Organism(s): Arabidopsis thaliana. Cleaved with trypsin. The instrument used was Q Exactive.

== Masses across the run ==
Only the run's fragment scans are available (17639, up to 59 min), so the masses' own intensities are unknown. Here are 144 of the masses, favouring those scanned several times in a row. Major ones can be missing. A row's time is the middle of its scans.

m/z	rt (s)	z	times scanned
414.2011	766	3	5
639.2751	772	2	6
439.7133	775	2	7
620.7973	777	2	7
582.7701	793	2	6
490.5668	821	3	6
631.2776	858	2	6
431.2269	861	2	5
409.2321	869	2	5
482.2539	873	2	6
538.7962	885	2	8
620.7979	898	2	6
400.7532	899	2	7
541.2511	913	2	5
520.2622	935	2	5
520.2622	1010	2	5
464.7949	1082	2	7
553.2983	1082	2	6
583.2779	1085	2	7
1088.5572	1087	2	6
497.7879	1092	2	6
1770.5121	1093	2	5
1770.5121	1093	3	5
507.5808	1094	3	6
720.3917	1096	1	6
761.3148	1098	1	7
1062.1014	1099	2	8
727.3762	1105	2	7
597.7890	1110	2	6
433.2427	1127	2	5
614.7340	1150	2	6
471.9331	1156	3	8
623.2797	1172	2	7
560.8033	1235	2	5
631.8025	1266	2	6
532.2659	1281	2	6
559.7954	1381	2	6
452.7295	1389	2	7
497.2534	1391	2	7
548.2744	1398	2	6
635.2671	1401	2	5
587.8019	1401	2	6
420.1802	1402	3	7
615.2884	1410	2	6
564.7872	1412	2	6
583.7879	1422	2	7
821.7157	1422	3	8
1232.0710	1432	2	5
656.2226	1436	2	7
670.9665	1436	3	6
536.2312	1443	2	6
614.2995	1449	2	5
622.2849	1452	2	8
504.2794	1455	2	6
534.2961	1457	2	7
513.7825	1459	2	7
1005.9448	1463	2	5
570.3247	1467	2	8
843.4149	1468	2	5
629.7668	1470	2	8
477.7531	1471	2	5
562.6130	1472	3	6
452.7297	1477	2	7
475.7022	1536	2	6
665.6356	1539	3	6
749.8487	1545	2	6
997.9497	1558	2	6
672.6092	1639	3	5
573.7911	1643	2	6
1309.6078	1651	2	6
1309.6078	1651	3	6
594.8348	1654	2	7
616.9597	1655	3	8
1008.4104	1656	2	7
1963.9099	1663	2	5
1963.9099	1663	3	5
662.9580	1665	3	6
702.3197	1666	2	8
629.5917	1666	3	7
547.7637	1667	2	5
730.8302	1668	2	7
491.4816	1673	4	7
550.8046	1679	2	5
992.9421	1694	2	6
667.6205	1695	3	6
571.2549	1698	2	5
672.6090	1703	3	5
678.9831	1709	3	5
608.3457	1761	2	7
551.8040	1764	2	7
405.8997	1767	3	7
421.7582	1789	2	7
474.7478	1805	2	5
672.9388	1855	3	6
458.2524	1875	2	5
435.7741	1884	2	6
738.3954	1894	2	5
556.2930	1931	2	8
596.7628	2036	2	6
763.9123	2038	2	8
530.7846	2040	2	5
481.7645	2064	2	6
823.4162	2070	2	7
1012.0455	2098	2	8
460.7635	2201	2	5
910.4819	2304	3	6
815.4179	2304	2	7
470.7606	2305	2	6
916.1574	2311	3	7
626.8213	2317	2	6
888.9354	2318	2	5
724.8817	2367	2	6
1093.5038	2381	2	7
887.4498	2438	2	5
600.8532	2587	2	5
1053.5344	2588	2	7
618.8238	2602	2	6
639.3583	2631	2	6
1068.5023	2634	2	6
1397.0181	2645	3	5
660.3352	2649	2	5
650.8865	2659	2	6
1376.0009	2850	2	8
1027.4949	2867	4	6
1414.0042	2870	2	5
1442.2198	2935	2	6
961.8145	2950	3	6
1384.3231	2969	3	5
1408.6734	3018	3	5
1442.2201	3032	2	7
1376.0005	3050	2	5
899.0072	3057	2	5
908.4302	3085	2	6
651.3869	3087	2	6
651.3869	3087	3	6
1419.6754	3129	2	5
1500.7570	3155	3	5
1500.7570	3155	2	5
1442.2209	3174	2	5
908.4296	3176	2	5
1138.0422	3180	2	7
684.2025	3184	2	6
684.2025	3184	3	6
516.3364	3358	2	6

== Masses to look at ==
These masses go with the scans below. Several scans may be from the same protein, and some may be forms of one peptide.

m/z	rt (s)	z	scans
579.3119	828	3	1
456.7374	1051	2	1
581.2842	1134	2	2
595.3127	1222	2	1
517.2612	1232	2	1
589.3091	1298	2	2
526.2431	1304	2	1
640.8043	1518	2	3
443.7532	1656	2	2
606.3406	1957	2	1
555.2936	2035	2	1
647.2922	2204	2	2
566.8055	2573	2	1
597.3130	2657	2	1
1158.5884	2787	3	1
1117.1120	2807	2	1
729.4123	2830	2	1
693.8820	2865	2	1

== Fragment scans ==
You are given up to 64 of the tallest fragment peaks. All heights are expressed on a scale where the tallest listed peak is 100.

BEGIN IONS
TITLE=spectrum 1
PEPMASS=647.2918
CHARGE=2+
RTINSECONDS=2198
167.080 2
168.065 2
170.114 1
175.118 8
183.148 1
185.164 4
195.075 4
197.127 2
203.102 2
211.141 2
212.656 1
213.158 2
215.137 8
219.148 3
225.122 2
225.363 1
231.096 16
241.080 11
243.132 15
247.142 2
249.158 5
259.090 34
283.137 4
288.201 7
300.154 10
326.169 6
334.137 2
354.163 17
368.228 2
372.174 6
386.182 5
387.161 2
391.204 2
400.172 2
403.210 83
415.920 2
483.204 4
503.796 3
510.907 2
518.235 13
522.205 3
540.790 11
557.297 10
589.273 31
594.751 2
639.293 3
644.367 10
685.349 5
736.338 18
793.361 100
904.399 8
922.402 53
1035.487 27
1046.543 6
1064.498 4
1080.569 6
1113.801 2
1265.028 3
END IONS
Rank 1: EELEGFADPMR
How sure: 99%
Other contenders: none in contention
Protein: Uncharacterized protein (At5g03660, A0A178UAK5)
Ion assignments:
m/z 175.118: y1
m/z 215.137: int EL-CO
m/z 225.122: int EL-H2O
m/z 231.096: a2
m/z 241.080: b2-H2O
m/z 243.132: int EL
m/z 259.090: b2
m/z 300.154: int LEG
m/z 334.137: int EGF
m/z 354.163: b3-H2O
m/z 372.174: b3
m/z 386.182: y3-NH3
m/z 403.210: y3
m/z 483.204: b4-H2O
m/z 518.235: y4
m/z 589.273: y5
m/z 736.338: y6
m/z 793.361: y7
m/z 904.399: y8-H2O
m/z 922.402: y8
m/z 1035.487: y9

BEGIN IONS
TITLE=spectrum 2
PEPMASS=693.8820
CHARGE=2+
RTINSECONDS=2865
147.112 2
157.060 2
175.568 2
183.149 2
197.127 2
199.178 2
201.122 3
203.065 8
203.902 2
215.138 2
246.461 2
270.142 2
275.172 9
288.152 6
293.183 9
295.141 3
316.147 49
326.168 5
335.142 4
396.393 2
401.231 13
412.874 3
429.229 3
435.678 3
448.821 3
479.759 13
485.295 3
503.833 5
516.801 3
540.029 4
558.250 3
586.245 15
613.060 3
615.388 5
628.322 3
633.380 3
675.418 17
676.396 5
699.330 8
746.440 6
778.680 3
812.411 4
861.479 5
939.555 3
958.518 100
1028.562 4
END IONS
Rank 1: SDLLPDLMEILK
How sure: 98%
Other contenders: none in contention
Protein: Transcription factor bHLH106 (BHLH106, O80674)
Ion assignments:
m/z 147.112: y1
m/z 203.065: b2
m/z 288.152: a3
m/z 316.147: b3
m/z 326.168: int LPD
m/z 429.229: b4
m/z 479.759: y8²⁺
m/z 485.295: y4-NH3
m/z 586.245: int PDLME
m/z 699.330: int PDLMEI
m/z 746.440: y6
m/z 958.518: y8

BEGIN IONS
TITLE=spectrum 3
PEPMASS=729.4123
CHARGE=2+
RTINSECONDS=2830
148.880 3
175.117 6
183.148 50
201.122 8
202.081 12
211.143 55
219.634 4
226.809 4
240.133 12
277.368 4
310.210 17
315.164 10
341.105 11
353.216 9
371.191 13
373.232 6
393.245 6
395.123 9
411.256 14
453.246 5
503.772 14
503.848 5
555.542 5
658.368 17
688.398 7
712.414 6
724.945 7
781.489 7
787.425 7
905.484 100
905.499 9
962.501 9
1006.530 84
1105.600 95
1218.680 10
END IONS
Rank 1: AAPIVTPLMEFIR
How sure: 99%
Other contenders: none in contention
Protein: Regulator of nonsense transcripts UPF3 (UPF3, Q9FVW4)
Ion assignments:
m/z 175.117: y1
m/z 183.148: int PI-CO
m/z 201.122: int VT
m/z 211.143: int PI
m/z 240.133: b3
m/z 310.210: int PIV
m/z 353.216: b4
m/z 411.256: int PIVT
m/z 453.246: y7²⁺
m/z 503.772: y8²⁺
m/z 658.368: y11²⁺
m/z 905.484: y7
m/z 1006.530: y8
m/z 1105.600: y9
m/z 1218.680: y10

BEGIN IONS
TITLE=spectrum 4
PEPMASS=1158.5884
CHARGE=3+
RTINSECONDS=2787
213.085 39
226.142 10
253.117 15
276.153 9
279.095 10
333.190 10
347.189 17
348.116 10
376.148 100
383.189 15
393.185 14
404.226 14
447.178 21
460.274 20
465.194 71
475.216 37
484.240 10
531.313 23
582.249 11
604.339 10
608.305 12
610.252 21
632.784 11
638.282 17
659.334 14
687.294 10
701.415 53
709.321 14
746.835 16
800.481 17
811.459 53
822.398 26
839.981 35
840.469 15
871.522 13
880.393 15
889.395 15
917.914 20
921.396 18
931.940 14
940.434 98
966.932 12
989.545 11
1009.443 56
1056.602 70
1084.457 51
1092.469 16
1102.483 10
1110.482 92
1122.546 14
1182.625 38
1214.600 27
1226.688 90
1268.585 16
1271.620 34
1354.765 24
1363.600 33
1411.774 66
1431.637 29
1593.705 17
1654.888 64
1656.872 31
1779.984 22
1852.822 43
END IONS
Rank 1: TPGHPENFETPGVETTTGPLGQGIANAVGLALAEK
How sure: 99%
Other contenders: none in contention
Protein: a variant or close relative of Transketolase-2, chloroplastic (TKL-2, F4IW47)
Ion assignments:
m/z 276.153: y2
m/z 347.189: y3
m/z 383.189: int PGVE
m/z 393.185: b4
m/z 460.274: y4
m/z 475.216: int FETP
m/z 484.240: int PGVET
m/z 531.313: y5
m/z 632.784: b12²⁺
m/z 701.415: y7
m/z 746.835: b14²⁺
m/z 800.481: y8
m/z 811.459: y17²⁺
m/z 839.981: y18²⁺
m/z 871.522: y9
m/z 880.393: b8
m/z 889.395: b17-H2O²⁺
m/z 917.914: b18-H2O²⁺
m/z 966.932: b19-NH3²⁺
m/z 1009.443: b9
m/z 1056.602: y11
m/z 1092.469: b10-H2O
m/z 1110.482: b10
m/z 1182.625: y25²⁺
m/z 1226.688: y13
m/z 1354.765: y14
m/z 1363.600: b13
m/z 1411.774: y15
m/z 1593.705: b15
m/z 1779.984: y19
m/z 1852.822: b18

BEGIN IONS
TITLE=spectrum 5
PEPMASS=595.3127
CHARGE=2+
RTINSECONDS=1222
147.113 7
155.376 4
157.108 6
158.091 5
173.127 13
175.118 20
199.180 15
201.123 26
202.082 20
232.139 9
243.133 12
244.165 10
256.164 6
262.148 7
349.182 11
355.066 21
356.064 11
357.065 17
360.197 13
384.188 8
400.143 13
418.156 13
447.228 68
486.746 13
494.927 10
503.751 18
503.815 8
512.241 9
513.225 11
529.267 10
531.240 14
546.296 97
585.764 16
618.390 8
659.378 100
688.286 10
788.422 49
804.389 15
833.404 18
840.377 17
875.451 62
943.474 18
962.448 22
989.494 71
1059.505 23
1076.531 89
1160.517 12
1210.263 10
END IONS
Rank 1: ISNSEIVSQGR
How sure: 99%
Other contenders: none in contention
Protein: Mitochondrial import receptor subunit TOM9-2 (TOM9-2, Q9FNC9)
Ion assignments:
m/z 157.108: y1-H2O
m/z 158.091: y1-NH3
m/z 173.127: a2
m/z 175.118: y1
m/z 201.123: b2
m/z 202.082: int SN
m/z 232.139: y2
m/z 243.133: int EI
m/z 360.197: y3
m/z 384.188: b4-H2O
m/z 418.156: int SNSE
m/z 447.228: y4
m/z 513.225: b5-H2O
m/z 529.267: y5-NH3
m/z 531.240: b5
m/z 546.296: y5
m/z 659.378: y6
m/z 788.422: y7
m/z 875.451: y8
m/z 989.494: y9
m/z 1059.505: y10-NH3
m/z 1076.531: y10

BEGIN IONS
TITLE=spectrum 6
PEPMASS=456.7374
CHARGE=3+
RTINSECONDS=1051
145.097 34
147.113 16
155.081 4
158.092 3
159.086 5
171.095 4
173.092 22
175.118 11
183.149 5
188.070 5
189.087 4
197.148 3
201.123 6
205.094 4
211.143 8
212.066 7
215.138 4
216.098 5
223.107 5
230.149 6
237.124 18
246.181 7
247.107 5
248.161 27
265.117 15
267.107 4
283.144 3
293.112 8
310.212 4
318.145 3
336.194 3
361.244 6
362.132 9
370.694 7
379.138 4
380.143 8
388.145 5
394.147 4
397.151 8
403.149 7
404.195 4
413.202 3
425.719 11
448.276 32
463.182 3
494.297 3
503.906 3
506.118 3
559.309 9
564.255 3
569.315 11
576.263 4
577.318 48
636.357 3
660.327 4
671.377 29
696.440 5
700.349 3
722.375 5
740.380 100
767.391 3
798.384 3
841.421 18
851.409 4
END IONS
Rank 1: no peptide assigned

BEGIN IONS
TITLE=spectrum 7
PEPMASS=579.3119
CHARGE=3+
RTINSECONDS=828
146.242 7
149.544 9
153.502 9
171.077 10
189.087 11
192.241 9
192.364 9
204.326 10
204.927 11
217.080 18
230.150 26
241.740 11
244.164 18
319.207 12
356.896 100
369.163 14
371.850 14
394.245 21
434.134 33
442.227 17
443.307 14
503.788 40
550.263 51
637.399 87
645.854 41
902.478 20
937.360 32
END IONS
Rank 1: SETKPESKPDPPAKPK
How sure: 90%
Other contenders: none in contention
Protein: Calcium-dependent protein kinase 1 (CPK1, Q06850)
Ion assignments:
m/z 189.087: a2
m/z 217.080: b2
m/z 244.164: y2
m/z 319.207: y6²⁺
m/z 394.245: int PPAK
m/z 442.227: int KPES
m/z 550.263: b10²⁺
m/z 637.399: y6
m/z 645.854: y12²⁺

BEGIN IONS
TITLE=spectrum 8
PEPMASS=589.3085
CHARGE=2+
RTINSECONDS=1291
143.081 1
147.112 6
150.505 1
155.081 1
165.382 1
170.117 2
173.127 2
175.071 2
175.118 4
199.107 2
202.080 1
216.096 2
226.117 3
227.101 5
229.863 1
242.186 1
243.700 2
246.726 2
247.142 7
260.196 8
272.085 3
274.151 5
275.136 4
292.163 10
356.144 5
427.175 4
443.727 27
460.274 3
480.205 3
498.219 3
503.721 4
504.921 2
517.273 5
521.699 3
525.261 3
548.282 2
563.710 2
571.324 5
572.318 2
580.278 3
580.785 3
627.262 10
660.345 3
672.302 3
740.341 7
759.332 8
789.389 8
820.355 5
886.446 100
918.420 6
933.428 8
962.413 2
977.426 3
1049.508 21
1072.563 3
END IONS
Rank 1: KYPEEAAELK
How sure: 99%
Other contenders: none in contention
Protein: Transketolase-2, chloroplastic (TKL-2, F4IW47)
Ion assignments:
m/z 143.081: int AA
m/z 147.112: y1
m/z 199.107: int PE-CO
m/z 227.101: int PE
m/z 242.186: y2-H2O
m/z 260.196: y2
m/z 274.151: b2-H2O
m/z 275.136: b2-NH3
m/z 292.163: b2
m/z 356.144: int PEE
m/z 443.727: y8²⁺
m/z 460.274: y4
m/z 498.219: int PEEAA
m/z 525.261: y9²⁺
m/z 580.785: precursor-NH3²⁺
m/z 627.262: int PEEAAE
m/z 660.345: y6
m/z 886.446: y8
m/z 918.420: b8
m/z 1049.508: y9

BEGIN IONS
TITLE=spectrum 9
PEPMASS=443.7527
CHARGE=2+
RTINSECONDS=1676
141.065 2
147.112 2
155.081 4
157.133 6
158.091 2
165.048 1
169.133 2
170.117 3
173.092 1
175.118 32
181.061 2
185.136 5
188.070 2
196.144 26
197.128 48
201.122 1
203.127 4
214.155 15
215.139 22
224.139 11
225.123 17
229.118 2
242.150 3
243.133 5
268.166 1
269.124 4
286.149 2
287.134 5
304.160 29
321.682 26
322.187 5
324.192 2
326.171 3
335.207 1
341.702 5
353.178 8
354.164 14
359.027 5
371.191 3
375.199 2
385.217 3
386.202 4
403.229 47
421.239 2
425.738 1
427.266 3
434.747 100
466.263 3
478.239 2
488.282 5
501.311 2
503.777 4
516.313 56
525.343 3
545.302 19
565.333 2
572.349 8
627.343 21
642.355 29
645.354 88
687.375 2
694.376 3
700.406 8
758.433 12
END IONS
Rank 1: QLELVER
How sure: 98%
Other contenders: none in contention
Protein: Purple acid phosphatase (AT9943_LOCUS4074, A0A7G2E142)
Ion assignments:
m/z 158.091: y1-NH3
m/z 175.118: y1
m/z 201.122: int VE-CO
m/z 214.155: a2
m/z 215.139: int LE-CO
m/z 224.139: b2-H2O
m/z 225.123: b2-NH3
m/z 229.118: int VE
m/z 242.150: b2
m/z 243.133: int LE
m/z 286.149: y2-H2O
m/z 287.134: y2-NH3
m/z 304.160: y2
m/z 353.178: b3-H2O
m/z 354.164: b3-NH3
m/z 371.191: b3
m/z 385.217: y3-H2O
m/z 386.202: y3-NH3
m/z 403.229: y3
m/z 434.747: precursor-H2O²⁺
m/z 466.263: b4-H2O
m/z 516.313: y4
m/z 565.333: b5-H2O
m/z 627.343: y5-H2O
m/z 645.354: y5
m/z 694.376: b6-H2O
m/z 758.433: y6

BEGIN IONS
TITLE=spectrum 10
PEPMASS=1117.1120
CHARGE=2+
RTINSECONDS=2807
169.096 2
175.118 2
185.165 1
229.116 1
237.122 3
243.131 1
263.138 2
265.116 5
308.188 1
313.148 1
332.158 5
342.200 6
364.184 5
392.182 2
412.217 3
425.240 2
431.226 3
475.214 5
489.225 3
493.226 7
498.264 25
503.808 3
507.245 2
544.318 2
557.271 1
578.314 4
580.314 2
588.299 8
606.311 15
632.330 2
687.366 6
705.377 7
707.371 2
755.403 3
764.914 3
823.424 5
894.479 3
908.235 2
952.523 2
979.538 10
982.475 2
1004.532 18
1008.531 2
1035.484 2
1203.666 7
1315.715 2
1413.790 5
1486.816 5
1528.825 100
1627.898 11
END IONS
Rank 1: TYVELVPTNVLPENFVSAIK
How sure: 90%
Other contenders: none in contention
Protein: Pyridine nucleotide-disulfide oxidoreductase domain-containing protein 2 (AT9943_LOCUS21735, A0A7G2FJC2)
Ion assignments:
m/z 229.116: int VE
m/z 237.122: a2
m/z 243.131: int EL
m/z 263.138: int YV
m/z 265.116: b2
m/z 313.148: int PTN
m/z 342.200: int VEL
m/z 364.184: b3
m/z 392.182: int YVE
m/z 412.217: int VPTN
m/z 475.214: b4-H2O
m/z 493.226: b4
m/z 578.314: a5
m/z 588.299: b5-H2O
m/z 606.311: b5
m/z 687.366: b6-H2O
m/z 705.377: b6
m/z 764.914: y14²⁺
m/z 1004.532: y9
m/z 1528.825: y14
m/z 1627.898: y15

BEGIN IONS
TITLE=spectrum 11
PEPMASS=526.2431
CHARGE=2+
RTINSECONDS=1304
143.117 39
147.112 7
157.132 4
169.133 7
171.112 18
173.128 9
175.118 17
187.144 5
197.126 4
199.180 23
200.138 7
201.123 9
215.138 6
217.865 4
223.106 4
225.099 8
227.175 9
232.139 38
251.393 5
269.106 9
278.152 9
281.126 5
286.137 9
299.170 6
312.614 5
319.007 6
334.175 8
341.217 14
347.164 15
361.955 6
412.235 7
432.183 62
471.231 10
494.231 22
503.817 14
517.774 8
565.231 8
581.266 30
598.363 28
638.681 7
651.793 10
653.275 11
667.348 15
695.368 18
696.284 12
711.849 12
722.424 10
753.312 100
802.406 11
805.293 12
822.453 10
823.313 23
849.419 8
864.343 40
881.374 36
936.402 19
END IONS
Rank 1: GLQGDSFDGR
How sure: 99%
Other contenders: none in contention
Protein: Probable beta-D-xylosidase 7 (BXL7, Q9SGZ5)
Ion assignments:
m/z 143.117: a2
m/z 171.112: b2
m/z 175.118: y1
m/z 232.139: y2
m/z 299.170: b3
m/z 347.164: y3
m/z 432.183: y8-H2O²⁺
m/z 494.231: y4
m/z 581.266: y5
m/z 696.284: y6
m/z 753.312: y7
m/z 864.343: y8-NH3
m/z 881.374: y8

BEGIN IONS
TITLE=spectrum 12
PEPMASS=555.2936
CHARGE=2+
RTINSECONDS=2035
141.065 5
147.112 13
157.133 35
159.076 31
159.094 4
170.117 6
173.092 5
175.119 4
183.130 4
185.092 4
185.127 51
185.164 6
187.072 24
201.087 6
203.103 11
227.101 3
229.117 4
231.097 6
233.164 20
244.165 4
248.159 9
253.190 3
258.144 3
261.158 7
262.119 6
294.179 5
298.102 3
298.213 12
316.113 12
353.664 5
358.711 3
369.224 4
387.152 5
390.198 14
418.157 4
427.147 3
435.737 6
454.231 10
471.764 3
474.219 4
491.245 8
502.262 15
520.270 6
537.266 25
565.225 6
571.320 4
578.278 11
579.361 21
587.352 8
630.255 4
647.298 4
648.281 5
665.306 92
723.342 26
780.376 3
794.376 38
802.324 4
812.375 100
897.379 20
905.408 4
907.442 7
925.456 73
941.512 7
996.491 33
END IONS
Rank 1: LALFSSNETK
How sure: 99%
Other contenders: none in contention
Protein: PP2A regulatory subunit TAP46 (TAP46, Q8LDQ4)
Ion assignments:
m/z 147.112: y1
m/z 157.133: a2
m/z 185.127: b2
m/z 203.103: int ET-CO
m/z 231.097: int ET
m/z 233.164: int LF-CO
m/z 248.159: y2
m/z 261.158: int LF
m/z 298.213: b3
m/z 418.157: int SSNE
m/z 454.231: y8-H2O²⁺
m/z 474.219: y4-NH3
m/z 491.245: y4
m/z 578.278: y5
m/z 647.298: y6-H2O
m/z 648.281: y6-NH3
m/z 665.306: y6
m/z 812.375: y7
m/z 907.442: y8-H2O
m/z 925.456: y8
m/z 996.491: y9

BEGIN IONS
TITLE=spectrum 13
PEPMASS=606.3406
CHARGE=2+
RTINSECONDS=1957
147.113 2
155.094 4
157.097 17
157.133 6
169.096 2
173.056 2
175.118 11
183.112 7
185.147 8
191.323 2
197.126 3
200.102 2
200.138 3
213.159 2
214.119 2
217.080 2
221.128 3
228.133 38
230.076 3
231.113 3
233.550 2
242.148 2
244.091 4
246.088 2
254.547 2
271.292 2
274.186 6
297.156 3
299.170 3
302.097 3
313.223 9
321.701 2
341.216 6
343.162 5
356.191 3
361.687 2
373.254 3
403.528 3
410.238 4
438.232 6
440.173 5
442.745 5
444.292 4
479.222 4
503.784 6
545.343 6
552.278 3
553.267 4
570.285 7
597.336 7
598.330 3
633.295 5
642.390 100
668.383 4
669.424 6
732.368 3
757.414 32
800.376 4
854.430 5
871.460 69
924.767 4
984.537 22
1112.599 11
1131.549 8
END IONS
Rank 1: VGALNDPTAVVR
How sure: 99%
Other contenders: none in contention
Protein: Fe2OG dioxygenase domain-containing protein (AN1_LOCUS18376, A0A654FQ56)
Ion assignments:
m/z 157.097: b2
m/z 175.118: y1
m/z 200.138: a3
m/z 228.133: b3
m/z 230.076: int ND
m/z 242.148: int GAL
m/z 274.186: y2
m/z 299.170: int ALN
m/z 313.223: a4
m/z 321.701: y6²⁺
m/z 341.216: b4
m/z 343.162: int LND
m/z 356.191: int GALN
m/z 373.254: y3
m/z 438.232: b5-NH3
m/z 444.292: y4
m/z 545.343: y5
m/z 552.278: b6-H2O
m/z 570.285: b6
m/z 597.336: precursor-H2O²⁺
m/z 642.390: y6
m/z 757.414: y7
m/z 854.430: y8-NH3
m/z 871.460: y8
m/z 984.537: y9
m/z 1112.599: y11

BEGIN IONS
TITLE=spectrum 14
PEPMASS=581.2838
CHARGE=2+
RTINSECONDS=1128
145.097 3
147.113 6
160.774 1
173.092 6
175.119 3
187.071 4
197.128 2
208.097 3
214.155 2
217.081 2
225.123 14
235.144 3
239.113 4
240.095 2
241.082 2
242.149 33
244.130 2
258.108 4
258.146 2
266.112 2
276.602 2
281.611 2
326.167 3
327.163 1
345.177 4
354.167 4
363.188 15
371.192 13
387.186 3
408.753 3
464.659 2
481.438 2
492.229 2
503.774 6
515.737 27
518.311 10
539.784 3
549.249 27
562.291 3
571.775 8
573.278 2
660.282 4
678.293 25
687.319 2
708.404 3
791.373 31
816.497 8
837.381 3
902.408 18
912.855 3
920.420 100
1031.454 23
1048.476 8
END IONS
Rank 1: LQELEGESEK
How sure: 99%
Other contenders: none in contention
Protein: Uncharacterized protein (At5g03660, A0A178UAK5)
Ion assignments:
m/z 147.113: y1
m/z 187.071: int EG
m/z 214.155: a2
m/z 217.081: int ES
m/z 225.123: b2-NH3
m/z 240.095: int QE-H2O
m/z 242.149: b2
m/z 258.108: int QE
m/z 258.146: y2-H2O
m/z 345.177: y3-H2O
m/z 354.167: b3-NH3
m/z 363.188: y3
m/z 371.192: b3
m/z 387.186: y7-H2O²⁺
m/z 492.229: y4
m/z 515.737: y9-H2O²⁺
m/z 549.249: y5
m/z 660.282: y6-H2O
m/z 678.293: y6
m/z 791.373: y7
m/z 902.408: y8-H2O
m/z 920.420: y8
m/z 1031.454: y9-NH3
m/z 1048.476: y9

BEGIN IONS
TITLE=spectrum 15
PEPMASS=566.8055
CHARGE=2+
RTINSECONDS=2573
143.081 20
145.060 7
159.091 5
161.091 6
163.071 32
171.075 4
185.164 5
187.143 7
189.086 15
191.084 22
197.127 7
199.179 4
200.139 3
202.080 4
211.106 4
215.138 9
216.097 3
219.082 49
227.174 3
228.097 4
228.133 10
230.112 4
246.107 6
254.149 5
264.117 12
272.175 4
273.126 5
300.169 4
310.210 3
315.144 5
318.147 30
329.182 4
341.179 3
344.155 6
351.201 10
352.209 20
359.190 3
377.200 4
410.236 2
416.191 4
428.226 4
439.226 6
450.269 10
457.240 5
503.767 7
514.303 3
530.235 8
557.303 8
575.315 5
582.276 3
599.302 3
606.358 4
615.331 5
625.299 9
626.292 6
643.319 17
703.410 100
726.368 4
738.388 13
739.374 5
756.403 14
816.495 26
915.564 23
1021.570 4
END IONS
Rank 1: no confident match

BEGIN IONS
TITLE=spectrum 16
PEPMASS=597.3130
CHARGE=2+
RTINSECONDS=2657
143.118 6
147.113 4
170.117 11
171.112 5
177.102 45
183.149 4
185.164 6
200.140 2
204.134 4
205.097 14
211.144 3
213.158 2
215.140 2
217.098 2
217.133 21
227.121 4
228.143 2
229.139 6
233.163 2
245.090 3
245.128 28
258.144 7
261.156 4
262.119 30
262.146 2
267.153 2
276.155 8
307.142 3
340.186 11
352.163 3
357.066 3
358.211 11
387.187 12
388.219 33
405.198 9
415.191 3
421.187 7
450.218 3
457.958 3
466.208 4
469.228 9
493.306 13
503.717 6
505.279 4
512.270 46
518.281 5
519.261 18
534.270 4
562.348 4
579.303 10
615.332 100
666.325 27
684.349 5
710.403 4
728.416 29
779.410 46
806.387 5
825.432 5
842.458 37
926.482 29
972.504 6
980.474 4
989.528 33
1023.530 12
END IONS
Rank 1: GFFNLPLEEK
How sure: 99%
Other contenders: none in contention
Protein: Fe2OG dioxygenase domain-containing protein (AN1_LOCUS18376, A0A654FQ56)
Ion assignments:
m/z 147.113: y1
m/z 177.102: a2
m/z 183.149: int LP-CO
m/z 205.097: b2
m/z 211.144: int LP
m/z 258.144: y2-H2O
m/z 262.119: int FN
m/z 276.155: y2
m/z 340.186: int PLE
m/z 352.163: b3
m/z 387.187: y3-H2O
m/z 405.198: y3
m/z 466.208: b4
m/z 469.228: int PLEE
m/z 518.281: y4
m/z 615.332: y5
m/z 710.403: y6-H2O
m/z 728.416: y6
m/z 825.432: y7-NH3
m/z 842.458: y7
m/z 972.504: y8-NH3
m/z 989.528: y8
Probably co-isolated: VAPFLFMPSGK, charge 2, m/z 597.32; its peaks: b2 171.112, y2 204.134, y4 388.219, y5 519.261, y6 666.325, y7 779.410, y8 926.482, y9 1023.530

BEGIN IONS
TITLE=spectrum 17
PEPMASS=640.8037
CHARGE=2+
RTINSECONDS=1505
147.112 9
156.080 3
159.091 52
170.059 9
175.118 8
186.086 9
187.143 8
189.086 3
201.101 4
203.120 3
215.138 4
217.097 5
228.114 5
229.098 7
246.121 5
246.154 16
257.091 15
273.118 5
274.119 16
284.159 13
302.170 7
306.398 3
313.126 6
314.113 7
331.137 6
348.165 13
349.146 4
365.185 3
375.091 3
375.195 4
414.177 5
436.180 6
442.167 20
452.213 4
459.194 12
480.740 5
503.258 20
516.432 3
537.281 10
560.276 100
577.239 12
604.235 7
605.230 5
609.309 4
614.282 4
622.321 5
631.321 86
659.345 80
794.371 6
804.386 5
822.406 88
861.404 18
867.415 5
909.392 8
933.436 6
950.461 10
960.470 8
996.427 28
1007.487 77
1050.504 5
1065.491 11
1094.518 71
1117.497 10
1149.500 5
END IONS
Rank 1: none found

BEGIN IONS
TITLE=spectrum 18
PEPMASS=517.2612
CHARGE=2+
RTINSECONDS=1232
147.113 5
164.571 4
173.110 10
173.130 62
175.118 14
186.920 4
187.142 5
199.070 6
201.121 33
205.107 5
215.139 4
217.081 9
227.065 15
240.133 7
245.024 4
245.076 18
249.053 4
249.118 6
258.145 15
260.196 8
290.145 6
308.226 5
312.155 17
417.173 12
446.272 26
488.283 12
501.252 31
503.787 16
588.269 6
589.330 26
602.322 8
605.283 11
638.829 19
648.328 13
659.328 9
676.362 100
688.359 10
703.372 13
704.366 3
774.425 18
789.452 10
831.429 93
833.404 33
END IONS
Rank 1: EDISTNNLK
How sure: 99%
Other contenders: none in contention
Protein: PP2A regulatory subunit TAP46 (TAP46, Q8LDQ4)
Ion assignments:
m/z 147.113: y1
m/z 217.081: a2
m/z 227.065: b2-H2O
m/z 245.076: b2
m/z 260.196: y2
m/z 417.173: int STNN
m/z 488.283: y4
m/z 589.330: y5
m/z 659.328: y6-NH3
m/z 676.362: y6
m/z 789.452: y7

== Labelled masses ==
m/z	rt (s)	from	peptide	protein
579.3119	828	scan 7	SETKPESKPDPPAKPK	CPK1
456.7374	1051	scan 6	unlabelled	-
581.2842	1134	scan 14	LQELEGESEK	Uncharacterized protein (A0A178UAK5)
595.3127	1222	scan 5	ISNSEIVSQGR	TOM9-2
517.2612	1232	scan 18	EDISTNNLK	TAP46
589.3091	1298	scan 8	KYPEEAAELK	TKL-2
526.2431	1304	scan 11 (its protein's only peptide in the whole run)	GLQGDSFDGR	BXL7 (rests on one peptide)
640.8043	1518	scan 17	unlabelled	-
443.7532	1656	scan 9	QLELVER	Purple acid phosphatase (A0A7G2E142)
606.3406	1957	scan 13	VGALNDPTAVVR	Fe2OG dioxygenase domain-containing protein (A0A654FQ56)
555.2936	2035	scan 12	LALFSSNETK	TAP46
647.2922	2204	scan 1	EELEGFADPMR	Uncharacterized protein (A0A178UAK5)
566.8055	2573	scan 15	unlabelled	-
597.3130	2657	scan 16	GFFNLPLEEK	Fe2OG dioxygenase domain-containing protein (A0A654FQ56)
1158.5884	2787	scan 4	TPGHPENFETPGVETTTGPLGQGIANAVGLALAEK	a variant or close relative of TKL-2
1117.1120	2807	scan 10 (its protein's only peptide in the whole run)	TYVELVPTNVLPENFVSAIK	Pyridine nucleotide-disulfide oxidoreductase domain-containing protein 2 (A0A7G2FJC2) (rests on one peptide)
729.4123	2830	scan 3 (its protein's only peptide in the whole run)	AAPIVTPLMEFIR	UPF3 (rests on one peptide)
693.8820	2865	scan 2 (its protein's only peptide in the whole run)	SDLLPDLMEILK	BHLH106 (rests on one peptide)

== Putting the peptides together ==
- Scans 1 and 14: 2 peptides of Uncharacterized protein (At5g03660, A0A178UAK5). These scans cover residues 84-94 and 146-155 of its 173 residues.
- Scans 4 and 8: 2 peptides of Transketolase-2, chloroplastic (TKL-2, F4IW47) or of its close relatives.
- Scans 12 and 18: 2 peptides of PP2A regulatory subunit TAP46 (TAP46, Q8LDQ4). These scans cover residues 52-70 of its 405 residues.
- Scans 13 and 16: 2 peptides of Fe2OG dioxygenase domain-containing protein (AN1_LOCUS18376, A0A654FQ56). These scans cover residues 55-64 and 159-170 of its 311 residues.